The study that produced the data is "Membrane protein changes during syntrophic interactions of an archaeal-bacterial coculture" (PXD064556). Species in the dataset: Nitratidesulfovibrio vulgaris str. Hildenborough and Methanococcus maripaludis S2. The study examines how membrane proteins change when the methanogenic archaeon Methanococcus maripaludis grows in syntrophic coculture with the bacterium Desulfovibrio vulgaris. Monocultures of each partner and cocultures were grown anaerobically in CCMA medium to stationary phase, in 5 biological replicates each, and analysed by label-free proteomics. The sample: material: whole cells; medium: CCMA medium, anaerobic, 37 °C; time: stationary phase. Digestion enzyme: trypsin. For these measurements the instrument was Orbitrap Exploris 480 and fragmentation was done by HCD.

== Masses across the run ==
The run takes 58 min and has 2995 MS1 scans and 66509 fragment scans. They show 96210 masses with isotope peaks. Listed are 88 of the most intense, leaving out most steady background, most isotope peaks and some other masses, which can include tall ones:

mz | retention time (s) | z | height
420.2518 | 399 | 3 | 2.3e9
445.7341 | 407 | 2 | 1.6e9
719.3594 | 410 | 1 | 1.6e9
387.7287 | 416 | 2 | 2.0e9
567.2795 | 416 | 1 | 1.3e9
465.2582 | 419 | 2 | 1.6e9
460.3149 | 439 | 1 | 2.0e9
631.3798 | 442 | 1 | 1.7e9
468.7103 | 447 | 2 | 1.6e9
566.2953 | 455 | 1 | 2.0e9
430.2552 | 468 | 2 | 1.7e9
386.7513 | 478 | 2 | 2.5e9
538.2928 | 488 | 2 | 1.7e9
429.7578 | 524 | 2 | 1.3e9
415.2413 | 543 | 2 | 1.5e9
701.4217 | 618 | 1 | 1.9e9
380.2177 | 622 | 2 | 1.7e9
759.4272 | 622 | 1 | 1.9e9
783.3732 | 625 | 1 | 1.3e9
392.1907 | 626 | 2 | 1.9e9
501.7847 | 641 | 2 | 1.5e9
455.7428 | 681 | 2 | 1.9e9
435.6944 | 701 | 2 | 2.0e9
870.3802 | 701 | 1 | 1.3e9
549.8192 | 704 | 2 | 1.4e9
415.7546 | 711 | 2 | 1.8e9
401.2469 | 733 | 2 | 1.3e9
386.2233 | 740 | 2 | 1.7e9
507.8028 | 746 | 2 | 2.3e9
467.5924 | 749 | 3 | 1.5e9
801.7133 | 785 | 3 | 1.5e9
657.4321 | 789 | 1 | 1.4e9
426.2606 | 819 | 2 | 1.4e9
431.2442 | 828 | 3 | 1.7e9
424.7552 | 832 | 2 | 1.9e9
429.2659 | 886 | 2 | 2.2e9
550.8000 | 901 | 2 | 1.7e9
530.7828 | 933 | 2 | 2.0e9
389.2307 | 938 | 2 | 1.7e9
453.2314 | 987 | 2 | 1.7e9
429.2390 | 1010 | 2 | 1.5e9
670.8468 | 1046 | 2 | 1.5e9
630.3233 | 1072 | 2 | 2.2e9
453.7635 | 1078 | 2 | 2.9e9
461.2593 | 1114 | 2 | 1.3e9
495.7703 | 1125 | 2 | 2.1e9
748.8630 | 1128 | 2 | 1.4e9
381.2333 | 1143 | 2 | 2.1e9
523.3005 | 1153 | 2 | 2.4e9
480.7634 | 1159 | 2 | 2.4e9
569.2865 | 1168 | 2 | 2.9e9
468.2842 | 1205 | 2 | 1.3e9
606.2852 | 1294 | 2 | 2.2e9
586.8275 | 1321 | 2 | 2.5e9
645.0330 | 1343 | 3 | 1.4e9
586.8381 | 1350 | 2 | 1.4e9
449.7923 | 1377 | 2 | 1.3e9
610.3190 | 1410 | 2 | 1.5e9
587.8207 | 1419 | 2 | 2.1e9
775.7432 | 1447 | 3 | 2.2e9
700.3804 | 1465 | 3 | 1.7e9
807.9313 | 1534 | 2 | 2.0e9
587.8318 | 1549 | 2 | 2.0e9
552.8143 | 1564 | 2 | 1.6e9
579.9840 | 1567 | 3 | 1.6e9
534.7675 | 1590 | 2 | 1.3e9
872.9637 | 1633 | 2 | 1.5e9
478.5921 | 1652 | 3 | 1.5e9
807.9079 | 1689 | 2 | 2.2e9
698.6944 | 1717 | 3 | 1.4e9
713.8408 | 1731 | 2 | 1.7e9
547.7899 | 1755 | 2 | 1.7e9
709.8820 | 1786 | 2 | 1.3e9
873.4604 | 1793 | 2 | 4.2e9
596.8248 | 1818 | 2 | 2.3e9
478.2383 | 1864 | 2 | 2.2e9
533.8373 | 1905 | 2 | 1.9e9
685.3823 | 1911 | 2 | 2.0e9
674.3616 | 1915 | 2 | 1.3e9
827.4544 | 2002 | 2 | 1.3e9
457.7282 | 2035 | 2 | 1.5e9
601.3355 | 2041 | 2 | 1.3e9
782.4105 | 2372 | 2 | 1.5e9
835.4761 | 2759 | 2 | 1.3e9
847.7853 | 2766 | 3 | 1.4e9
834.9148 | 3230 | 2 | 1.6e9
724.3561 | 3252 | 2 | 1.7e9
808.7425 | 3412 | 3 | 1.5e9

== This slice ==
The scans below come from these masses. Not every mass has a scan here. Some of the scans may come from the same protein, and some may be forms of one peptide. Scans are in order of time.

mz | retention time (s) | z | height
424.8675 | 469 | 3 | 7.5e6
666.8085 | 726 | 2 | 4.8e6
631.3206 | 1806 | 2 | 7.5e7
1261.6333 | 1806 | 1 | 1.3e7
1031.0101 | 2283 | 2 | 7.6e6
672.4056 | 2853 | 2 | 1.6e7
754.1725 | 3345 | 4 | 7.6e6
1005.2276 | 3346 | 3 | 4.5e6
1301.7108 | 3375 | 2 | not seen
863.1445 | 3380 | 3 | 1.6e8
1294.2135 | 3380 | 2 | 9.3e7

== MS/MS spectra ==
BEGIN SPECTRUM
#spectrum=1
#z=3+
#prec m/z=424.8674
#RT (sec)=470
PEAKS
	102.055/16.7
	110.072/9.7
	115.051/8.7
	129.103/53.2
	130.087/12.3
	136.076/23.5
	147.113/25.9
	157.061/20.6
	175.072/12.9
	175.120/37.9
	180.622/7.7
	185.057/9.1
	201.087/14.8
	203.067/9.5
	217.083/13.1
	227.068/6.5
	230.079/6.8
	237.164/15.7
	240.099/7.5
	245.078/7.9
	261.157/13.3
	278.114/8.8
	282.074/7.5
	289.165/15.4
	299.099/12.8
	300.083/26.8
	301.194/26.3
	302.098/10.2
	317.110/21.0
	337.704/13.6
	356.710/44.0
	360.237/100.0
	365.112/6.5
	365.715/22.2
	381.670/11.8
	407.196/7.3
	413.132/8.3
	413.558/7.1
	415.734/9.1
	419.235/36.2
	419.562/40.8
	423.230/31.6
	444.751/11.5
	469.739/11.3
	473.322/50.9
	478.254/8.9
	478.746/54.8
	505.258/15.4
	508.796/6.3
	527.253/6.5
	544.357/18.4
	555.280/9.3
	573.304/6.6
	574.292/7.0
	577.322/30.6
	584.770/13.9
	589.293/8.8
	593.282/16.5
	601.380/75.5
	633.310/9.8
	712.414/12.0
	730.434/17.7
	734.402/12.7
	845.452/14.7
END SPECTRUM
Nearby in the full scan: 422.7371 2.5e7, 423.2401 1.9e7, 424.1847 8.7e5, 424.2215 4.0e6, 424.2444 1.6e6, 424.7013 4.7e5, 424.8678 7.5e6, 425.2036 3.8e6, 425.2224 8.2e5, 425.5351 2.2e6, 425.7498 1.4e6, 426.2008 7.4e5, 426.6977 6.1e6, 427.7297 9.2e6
Ion assignments:
imm(E): 102.055
a2: 175.072
y1: 175.120
y3^2: 180.622
b2-18: 185.057
b2: 203.067
internal DE-28: 217.083
internal DE-18: 227.068
y4^2: 237.164
internal DE: 245.078
b3-18: 282.074
b3: 300.083
y6^2: 301.194
internal DEG: 302.098
y7-18^2: 356.710
y3: 360.237
y7^2: 365.715
y8^2: 423.230
y4: 473.322
y9-18^2: 478.254
y9-17^2: 478.746
y10-17^2: 527.253
y5: 544.357
y11-17^2: 584.770
y11^2: 593.282
y6: 601.380
y7-18: 712.414
y8: 845.452
Proposed peptide: SDD(-18.01)QDEGAIGKR [low]; SD(-18.01)DQDEGAIGKR [very low]; S(-18.01)DDQDEGAIGKR [very low]
Too few site-determining ions to place the modification firmly.

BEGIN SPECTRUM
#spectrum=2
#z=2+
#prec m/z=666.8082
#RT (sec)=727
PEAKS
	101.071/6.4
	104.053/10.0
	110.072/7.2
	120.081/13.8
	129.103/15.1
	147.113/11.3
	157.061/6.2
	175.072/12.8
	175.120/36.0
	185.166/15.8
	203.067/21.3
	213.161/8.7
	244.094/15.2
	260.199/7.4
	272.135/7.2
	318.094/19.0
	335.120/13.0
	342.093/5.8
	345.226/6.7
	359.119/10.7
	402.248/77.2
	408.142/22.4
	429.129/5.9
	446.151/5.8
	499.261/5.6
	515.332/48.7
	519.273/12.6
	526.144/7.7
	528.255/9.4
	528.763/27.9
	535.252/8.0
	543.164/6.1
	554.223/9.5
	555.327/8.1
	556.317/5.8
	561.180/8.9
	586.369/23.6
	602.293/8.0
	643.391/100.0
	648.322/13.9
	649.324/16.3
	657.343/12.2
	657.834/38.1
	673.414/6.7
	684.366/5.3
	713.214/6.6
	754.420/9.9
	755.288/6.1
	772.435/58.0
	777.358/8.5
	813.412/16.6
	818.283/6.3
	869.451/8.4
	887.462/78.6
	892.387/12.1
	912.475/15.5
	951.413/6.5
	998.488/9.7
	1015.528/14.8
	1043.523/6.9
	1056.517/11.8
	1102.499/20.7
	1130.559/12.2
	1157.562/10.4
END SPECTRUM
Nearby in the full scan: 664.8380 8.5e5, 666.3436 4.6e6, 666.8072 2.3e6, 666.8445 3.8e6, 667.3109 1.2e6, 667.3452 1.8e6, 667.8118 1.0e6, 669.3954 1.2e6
Ion assignments:
imm(Q): 101.071
a2: 175.072
y1: 175.120
b2: 203.067
internal DQ: 244.094
b3: 318.094
y2: 345.226
internal DDQ: 359.119
y3: 402.248
b4-17: 429.129
b4: 446.151
y9-18^2: 499.261
y4: 515.332
b5: 561.180
y5: 586.369
y6: 643.391
y7-18: 754.420
y7: 772.435
b8: 818.283
y8-18: 869.451
y8: 887.462
y9-17: 998.488
y9: 1015.528
Proposed peptide: SDDQDEGAIGK(+42.01)R [high]
Looks chimeric with: LVARDEEVMNR, 2+, precursor 666.34. Ions: b2 213.161, y4 519.273, b5 555.327, b6 684.366, y6 777.358, b7 813.412, y7 892.387, b9 1043.523, b10 1157.562

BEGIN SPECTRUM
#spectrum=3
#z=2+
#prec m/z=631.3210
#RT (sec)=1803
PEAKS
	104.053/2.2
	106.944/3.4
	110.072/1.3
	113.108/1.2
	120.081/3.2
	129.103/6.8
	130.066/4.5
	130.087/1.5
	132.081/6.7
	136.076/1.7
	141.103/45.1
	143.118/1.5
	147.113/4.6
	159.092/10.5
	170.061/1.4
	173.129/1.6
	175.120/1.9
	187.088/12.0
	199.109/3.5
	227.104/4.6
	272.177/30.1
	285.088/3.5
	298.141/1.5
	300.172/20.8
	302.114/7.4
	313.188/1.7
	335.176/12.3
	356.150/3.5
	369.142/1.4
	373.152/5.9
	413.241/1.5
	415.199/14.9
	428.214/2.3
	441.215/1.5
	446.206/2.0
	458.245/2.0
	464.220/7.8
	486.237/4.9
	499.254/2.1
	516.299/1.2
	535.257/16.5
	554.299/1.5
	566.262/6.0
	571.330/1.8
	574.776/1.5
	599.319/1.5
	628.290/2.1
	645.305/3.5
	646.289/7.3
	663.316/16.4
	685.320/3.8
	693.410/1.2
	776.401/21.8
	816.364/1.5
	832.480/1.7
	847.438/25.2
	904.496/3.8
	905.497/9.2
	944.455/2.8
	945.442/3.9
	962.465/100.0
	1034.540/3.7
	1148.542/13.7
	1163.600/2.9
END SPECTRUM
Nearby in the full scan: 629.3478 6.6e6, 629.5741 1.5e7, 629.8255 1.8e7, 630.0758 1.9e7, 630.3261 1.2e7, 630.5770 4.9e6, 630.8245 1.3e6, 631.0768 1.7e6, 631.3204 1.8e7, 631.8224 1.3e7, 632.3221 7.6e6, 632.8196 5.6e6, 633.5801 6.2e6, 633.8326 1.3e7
Ion assignments:
imm(M): 104.053
y1-18: 129.103
y1-17: 130.087
y1: 147.113
imm(W): 159.092
a2: 272.177
b2: 300.172
internal WD: 302.114
internal ALQ: 313.188
y3: 335.176
internal WDA: 373.152
b3: 415.199
internal DALQ: 428.214
y4-18: 446.206
a4: 458.245
y4: 464.220
b4: 486.237
y5: 535.257
y10-17^2: 566.262
a5: 571.330
y10^2: 574.776
b5: 599.319
y6-18: 645.305
y6-17: 646.289
y6: 663.316
y7: 776.401
y8: 847.438
y9-18: 944.455
y9-17: 945.442
y9: 962.465
y10: 1148.542
Proposed peptide: LWDALQAEGMK [high]

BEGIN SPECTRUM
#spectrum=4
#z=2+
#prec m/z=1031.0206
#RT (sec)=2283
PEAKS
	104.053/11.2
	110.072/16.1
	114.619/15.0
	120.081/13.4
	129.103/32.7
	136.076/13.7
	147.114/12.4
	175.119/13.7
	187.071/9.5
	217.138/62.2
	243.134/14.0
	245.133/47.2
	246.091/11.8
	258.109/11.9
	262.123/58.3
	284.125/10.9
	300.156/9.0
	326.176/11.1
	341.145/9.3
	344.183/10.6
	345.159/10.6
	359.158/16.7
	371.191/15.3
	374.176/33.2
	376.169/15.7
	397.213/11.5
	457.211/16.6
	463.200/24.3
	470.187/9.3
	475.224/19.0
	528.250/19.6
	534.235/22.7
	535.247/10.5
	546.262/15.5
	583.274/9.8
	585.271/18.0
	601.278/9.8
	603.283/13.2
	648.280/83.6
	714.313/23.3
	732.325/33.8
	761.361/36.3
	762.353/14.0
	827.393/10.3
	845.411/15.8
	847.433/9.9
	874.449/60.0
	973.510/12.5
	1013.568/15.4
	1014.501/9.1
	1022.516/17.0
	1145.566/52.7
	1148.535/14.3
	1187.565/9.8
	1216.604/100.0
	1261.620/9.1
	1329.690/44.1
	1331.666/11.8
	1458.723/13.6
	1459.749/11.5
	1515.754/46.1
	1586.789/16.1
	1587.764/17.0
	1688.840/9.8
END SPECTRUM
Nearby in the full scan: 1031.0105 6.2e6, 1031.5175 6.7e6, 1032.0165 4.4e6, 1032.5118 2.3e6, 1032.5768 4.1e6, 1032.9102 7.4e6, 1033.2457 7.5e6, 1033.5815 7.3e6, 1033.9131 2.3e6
Against scan 3, this peptide measures about 799.40 Da heavier. Shared peaks include scan 3's y1, y5, y8 and y10.
Ion assignments:
imm(M): 104.053
y1-18: 129.103
y1: 147.114
b2: 246.091
b3: 345.159
y5: 535.247
y8: 847.433
parent-17^2: 1022.516
y10: 1148.535
y11: 1261.620
Proposed peptide: NMVQAQKLWDALQAEGMK [fairly high]

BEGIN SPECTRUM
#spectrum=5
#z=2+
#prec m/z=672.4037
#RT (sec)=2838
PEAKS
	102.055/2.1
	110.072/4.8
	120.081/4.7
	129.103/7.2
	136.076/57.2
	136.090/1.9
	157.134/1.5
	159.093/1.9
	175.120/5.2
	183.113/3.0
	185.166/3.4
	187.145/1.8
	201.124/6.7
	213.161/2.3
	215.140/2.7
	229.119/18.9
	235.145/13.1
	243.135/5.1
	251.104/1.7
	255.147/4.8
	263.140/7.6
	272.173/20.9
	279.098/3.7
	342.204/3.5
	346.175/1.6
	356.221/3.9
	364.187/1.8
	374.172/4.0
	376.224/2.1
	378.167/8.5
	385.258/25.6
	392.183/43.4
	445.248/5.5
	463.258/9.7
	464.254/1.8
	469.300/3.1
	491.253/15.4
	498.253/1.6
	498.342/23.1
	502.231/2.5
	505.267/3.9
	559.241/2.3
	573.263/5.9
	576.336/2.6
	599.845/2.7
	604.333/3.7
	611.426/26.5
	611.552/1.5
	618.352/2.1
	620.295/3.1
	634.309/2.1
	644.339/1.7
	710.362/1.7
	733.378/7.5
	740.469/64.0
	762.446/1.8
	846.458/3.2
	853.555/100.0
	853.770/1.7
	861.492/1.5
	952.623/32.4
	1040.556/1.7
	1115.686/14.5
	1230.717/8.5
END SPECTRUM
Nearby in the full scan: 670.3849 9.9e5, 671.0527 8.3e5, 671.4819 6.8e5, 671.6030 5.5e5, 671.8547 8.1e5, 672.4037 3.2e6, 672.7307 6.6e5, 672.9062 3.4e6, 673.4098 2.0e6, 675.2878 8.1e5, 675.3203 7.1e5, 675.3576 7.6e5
Ion assignments:
imm(E): 102.055
imm(Y): 136.076
y1: 175.120
internal VI-28: 185.166
a2: 201.124
internal VI: 213.161
internal IE-28: 215.140
b2: 229.119
internal YV-28: 235.145
internal IE: 243.135
internal DY-28: 251.104
y2-17: 255.147
internal YV: 263.140
y2: 272.173
internal DY: 279.098
internal VIE: 342.204
internal IEI: 356.221
a3: 364.187
b3-18: 374.172
internal YVI: 376.224
internal DYV: 378.167
y3: 385.258
b3: 392.183
a4: 463.258
internal IEIL: 469.300
b4: 491.253
y4: 498.342
internal YVIE: 505.267
b5: 604.333
y5: 611.426
b6: 733.378
y6: 740.469
b7: 846.458
y7: 853.555
y8: 952.623
y9: 1115.686
y10: 1230.717
Proposed peptide: LDYVIEILLPR [high]

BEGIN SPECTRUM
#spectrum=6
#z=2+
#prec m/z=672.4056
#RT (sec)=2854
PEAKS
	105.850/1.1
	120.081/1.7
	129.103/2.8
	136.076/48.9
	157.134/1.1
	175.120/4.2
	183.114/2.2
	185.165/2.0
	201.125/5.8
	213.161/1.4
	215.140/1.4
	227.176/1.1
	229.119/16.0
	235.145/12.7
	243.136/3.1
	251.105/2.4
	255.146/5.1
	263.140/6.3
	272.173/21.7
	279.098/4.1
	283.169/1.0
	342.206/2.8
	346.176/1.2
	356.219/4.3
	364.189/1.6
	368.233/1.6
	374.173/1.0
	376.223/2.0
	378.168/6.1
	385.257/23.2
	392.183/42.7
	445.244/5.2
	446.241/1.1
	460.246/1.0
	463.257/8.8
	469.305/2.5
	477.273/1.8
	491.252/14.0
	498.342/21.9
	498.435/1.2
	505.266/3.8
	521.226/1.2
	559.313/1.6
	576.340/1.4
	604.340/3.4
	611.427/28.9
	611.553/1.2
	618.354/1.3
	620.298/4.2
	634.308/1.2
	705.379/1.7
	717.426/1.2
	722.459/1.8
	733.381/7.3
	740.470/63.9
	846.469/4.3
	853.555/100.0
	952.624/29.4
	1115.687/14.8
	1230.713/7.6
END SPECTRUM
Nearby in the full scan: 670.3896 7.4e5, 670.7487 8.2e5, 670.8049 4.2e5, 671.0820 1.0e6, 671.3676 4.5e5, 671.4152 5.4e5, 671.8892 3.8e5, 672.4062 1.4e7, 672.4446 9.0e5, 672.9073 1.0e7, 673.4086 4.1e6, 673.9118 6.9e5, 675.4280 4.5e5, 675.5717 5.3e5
The same precursor as scan 5 and at about the same time. The peaks in common include that scan's y3, y4, y5, y6, y7, y8, y9 and y10.
Ion assignments:
imm(Y): 136.076
y1: 175.120
internal VI-28: 185.165
a2: 201.125
internal VI: 213.161
internal IE-28: 215.140
internal IL: 227.176
b2: 229.119
internal YV-28: 235.145
internal IE: 243.136
internal DY-28: 251.105
y2-17: 255.146
internal YV: 263.140
y2: 272.173
internal DY: 279.098
internal VIE: 342.206
internal IEI: 356.219
a3: 364.189
y3-17: 368.233
b3-18: 374.173
internal YVI: 376.223
internal DYV: 378.168
y3: 385.257
b3: 392.183
a4: 463.257
internal IEIL: 469.305
b4: 491.252
y4: 498.342
internal YVIE: 505.266
a5: 576.340
b5: 604.340
y5: 611.427
y6-18: 722.459
b6: 733.381
y6: 740.470
b7: 846.469
y7: 853.555
y8: 952.624
y9: 1115.687
y10: 1230.713
Proposed peptide: LDYVIEILLPR [high]

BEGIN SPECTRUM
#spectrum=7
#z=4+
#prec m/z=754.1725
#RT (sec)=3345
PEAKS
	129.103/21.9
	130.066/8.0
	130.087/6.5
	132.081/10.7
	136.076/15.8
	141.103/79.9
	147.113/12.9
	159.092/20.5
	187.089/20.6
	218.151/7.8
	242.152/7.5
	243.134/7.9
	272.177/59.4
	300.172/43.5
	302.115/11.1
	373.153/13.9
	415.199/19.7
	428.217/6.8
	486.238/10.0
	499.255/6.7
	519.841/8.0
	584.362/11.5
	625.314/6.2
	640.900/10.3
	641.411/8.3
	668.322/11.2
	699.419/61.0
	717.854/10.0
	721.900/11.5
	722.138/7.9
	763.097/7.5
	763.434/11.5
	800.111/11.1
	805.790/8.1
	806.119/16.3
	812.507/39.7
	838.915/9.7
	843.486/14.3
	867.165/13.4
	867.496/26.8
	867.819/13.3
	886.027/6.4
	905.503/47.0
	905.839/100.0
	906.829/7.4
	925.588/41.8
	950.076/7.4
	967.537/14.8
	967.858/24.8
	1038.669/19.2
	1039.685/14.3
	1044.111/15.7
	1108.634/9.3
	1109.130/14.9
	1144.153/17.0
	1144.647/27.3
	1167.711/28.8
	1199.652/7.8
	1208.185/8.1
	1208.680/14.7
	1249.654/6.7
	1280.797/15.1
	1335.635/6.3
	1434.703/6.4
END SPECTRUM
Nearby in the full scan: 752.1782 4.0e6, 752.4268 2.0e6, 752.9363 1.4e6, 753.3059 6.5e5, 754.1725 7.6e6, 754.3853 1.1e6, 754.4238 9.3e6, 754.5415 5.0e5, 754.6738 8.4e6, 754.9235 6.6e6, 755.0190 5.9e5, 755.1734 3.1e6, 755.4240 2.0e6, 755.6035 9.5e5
Compared with scan 3, the neutral mass is about 1752.03 Da heavier. Shared peaks include scan 3's b2, b3, b4 and y1.
Ion assignments:
y1-18: 129.103
y1-17: 130.087
imm(Y): 136.076
y1: 147.113
imm(W): 159.092
y2: 218.151
internal LQ: 242.152
internal IE: 243.134
a2: 272.177
b2: 300.172
internal WD: 302.115
internal WDA: 373.153
b3: 415.199
internal DALQ: 428.217
b4: 486.238
y9^2: 519.841
y10^2: 584.362
y11^2: 640.900
y6: 699.419
y20^3: 763.097
y20^3 13C: 763.434
y21^3: 805.790
y21^3 13C: 806.119
y7: 812.507
y22^3: 843.486
y23^3: 867.165
y23^3 13C: 867.496
y15^2: 886.027
y24^3: 905.503
y24^3 13C: 905.839
y8: 925.588
y16^2: 950.076
y25^3: 967.537
y9: 1038.669
y18^2: 1044.111
y19^2: 1108.634
y19^2 13C: 1109.130
y20^2: 1144.153
y20^2 13C: 1144.647
y10: 1167.711
y21-17^2: 1199.652
y21^2: 1208.185
y21^2 13C: 1208.680
y11: 1280.797
Proposed peptide: LWDALQAEGMKLDYVIEILLPREVAK [high]

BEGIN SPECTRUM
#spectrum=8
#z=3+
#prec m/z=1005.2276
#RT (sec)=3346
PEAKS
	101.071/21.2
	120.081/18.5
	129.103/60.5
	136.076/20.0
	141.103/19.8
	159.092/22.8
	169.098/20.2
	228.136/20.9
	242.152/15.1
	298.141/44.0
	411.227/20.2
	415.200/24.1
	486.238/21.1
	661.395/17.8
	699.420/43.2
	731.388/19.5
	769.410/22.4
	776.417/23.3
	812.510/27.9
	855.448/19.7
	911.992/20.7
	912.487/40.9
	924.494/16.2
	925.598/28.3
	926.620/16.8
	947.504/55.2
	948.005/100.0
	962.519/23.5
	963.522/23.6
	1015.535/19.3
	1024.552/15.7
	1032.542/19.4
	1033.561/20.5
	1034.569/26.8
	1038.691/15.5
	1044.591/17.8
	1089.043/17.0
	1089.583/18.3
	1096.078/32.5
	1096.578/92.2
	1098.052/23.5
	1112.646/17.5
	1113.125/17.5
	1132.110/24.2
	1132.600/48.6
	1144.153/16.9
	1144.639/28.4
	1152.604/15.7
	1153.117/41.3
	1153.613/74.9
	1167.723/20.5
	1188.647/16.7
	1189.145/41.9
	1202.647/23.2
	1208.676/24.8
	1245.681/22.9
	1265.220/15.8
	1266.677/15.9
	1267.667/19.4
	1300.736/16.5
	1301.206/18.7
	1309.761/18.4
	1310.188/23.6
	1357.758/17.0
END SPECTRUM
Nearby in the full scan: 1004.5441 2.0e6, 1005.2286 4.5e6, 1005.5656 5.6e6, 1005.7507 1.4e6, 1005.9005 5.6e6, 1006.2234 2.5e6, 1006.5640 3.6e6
Same neutral mass as scan 7, in a different charge state and at about the same time. The peaks in common include scan 7's b3, b4, y6, y7, y8, y9, y10 and y20^2.
Ion assignments:
imm(Q): 101.071
y1-18: 129.103
imm(Y): 136.076
imm(W): 159.092
b3: 415.200
b4: 486.238
y6: 699.420
y7: 812.510
y8: 925.598
y9: 1038.691
y20^2: 1144.153
y10: 1167.723
y24^2: 1357.758
Proposed peptide: LWDALQAEGMKLDYVIEILLPREVAK [fairly high]

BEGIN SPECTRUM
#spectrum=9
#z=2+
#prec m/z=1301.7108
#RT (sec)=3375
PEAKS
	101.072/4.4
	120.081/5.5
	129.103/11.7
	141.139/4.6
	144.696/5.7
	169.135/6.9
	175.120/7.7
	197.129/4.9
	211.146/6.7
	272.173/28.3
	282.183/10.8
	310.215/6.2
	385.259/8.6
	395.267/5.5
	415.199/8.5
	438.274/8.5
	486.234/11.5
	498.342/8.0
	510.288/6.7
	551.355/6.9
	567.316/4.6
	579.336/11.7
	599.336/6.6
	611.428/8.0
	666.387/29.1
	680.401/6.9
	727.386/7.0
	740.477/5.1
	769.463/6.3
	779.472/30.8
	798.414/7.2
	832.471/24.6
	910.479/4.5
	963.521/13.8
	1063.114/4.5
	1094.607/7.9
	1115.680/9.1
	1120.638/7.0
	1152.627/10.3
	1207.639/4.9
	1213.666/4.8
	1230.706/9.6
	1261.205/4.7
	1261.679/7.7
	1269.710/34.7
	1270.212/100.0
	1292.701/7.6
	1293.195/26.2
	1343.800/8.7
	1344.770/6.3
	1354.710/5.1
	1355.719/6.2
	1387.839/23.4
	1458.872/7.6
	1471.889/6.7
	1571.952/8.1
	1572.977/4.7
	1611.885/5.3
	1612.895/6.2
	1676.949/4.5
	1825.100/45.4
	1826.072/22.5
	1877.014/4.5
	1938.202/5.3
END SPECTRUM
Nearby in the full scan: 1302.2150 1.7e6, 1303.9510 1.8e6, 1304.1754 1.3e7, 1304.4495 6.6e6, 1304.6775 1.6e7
Compared with scan 6, this peptide measures about 1258.61 Da heavier. Shared peaks include scan 6's y1, y2, y3, y4, y5, y6, y9 and y10.
Ion assignments:
imm(Q): 101.072
y1: 175.120
y2: 272.173
y3: 385.259
b3: 415.199
b4: 486.234
y4: 498.342
y5: 611.428
b6: 727.386
y6: 740.477
b7: 798.414
y19^2: 1094.607
y9: 1115.680
y10-17: 1213.666
y10: 1230.706
parent-64^2: 1269.710
parent-64^2 13C: 1270.212
parent-18^2: 1292.701
parent-17^2: 1293.195
y11: 1343.800
y12: 1471.889
Proposed peptide: LWDALQAEGM(+15.99)KLDYVIEILLPR [high]

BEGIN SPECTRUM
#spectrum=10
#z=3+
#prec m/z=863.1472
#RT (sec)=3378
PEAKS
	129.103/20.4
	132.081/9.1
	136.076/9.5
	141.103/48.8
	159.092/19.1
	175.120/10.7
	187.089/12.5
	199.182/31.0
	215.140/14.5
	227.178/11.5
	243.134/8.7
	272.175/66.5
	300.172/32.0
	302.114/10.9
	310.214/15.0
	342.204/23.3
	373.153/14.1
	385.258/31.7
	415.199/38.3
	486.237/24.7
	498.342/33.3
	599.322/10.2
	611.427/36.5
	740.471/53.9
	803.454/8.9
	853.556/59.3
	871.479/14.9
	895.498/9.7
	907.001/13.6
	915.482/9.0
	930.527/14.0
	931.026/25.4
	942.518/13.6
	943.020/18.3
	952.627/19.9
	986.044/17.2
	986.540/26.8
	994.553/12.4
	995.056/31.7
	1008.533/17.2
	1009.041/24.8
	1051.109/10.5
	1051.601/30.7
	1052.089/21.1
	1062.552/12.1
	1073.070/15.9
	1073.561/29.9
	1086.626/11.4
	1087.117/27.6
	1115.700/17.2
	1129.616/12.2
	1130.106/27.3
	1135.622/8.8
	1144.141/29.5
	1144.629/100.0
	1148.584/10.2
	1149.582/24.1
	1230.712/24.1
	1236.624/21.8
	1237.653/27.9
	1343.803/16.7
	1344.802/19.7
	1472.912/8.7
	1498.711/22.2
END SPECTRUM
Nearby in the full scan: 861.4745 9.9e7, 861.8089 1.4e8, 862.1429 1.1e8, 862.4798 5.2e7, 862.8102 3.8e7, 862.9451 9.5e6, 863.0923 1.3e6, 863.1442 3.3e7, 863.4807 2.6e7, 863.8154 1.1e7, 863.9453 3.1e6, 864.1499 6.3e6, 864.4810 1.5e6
Ion assignments:
imm(Y): 136.076
imm(W): 159.092
y1: 175.120
internal IL-28: 199.182
internal IE-28: 215.140
internal IL: 227.178
internal IE: 243.134
y2: 272.175
b2: 300.172
internal WD: 302.114
internal VIE: 342.204
internal WDA: 373.153
y3: 385.258
b3: 415.199
b4: 486.237
y4: 498.342
b5: 599.322
y5: 611.427
y6: 740.471
y7: 853.556
y16^2: 930.527
y16^2 13C: 931.026
y8: 952.627
y17-17^2: 986.044
y17-17^2 13C: 986.540
y17^2: 994.553
y17^2 13C: 995.056
y19^2: 1086.626
y9: 1115.700
y20-17^2: 1135.622
y10: 1230.712
y11: 1343.803
y11 13C: 1344.802
Proposed peptide: LWDALQAEGMKLDYVIEILLPR via the M+1 peak [high]

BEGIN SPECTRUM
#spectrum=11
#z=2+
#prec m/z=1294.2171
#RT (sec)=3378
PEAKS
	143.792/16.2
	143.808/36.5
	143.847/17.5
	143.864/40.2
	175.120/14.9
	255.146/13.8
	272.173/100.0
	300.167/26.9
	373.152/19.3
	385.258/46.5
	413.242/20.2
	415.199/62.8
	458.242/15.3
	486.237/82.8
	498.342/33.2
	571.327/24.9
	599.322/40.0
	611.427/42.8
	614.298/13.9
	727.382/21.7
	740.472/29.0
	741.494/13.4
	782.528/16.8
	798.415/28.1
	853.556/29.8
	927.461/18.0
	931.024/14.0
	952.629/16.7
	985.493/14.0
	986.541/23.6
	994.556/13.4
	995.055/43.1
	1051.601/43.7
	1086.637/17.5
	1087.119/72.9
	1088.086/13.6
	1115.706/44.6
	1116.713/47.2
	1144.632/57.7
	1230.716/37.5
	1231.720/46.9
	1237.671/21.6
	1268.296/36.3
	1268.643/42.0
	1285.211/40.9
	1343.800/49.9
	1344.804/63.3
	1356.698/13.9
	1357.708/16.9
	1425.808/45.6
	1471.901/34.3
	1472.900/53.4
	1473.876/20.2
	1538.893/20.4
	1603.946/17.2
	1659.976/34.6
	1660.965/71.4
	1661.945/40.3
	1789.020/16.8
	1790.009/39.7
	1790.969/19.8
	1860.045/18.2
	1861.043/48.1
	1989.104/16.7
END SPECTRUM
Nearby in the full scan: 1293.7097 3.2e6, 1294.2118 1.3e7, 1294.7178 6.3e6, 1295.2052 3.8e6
Ion assignments:
y1: 175.120
y2-17: 255.146
y2: 272.173
internal WDA: 373.152
y3: 385.258
b3: 415.199
a4: 458.242
b4: 486.237
y4: 498.342
a5: 571.327
b5: 599.322
y5: 611.427
b6: 727.382
y6: 740.472
b7: 798.415
y7: 853.556
b8: 927.461
y8: 952.629
y17^2: 994.556
y17^2 13C: 995.055
y10: 1230.716
y10 13C: 1231.720
parent-17^2: 1285.211
y11: 1343.800
y11 13C: 1344.804
b12: 1356.698
b12 13C: 1357.708
y12: 1471.901
y12 13C: 1472.900
y14: 1659.976
y14 13C: 1660.965
y15: 1789.020
y15 13C: 1790.009
y16: 1860.045
y16 13C: 1861.043
Proposed peptide: LWDALQAEGMKLDYVIEILLPR via the M+1 peak [high]

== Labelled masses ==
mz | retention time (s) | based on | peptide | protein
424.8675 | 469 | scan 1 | SDD(-18.01)QDEGAIGKR (site uncertain) | adk
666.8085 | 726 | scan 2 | SDDQDEGAIGK(+42.01)R | adk
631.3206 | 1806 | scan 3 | LWDALQAEGMK | adk
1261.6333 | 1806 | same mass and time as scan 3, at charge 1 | LWDALQAEGMK | adk
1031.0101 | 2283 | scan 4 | NMVQAQKLWDALQAEGMK | adk
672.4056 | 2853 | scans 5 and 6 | LDYVIEILLPR | adk
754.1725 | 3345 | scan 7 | LWDALQAEGMKLDYVIEILLPREVAK | adk
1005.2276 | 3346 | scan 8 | LWDALQAEGMKLDYVIEILLPREVAK | adk
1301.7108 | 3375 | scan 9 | LWDALQAEGM(+15.99)KLDYVIEILLPR | adk
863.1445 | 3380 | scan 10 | LWDALQAEGMKLDYVIEILLPR via the M+1 peak | adk
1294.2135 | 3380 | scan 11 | LWDALQAEGMKLDYVIEILLPR via the M+1 peak | adk

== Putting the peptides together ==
- Scans 1, 2, 3, 4, 5, 6, 7, 8, 9, 10 and 11: 6 peptides of Adenylate kinase (adk, Q72AR0, Nitratidesulfovibrio vulgaris). These scans cover residues 88-120 and 162-173 of its 223 residues.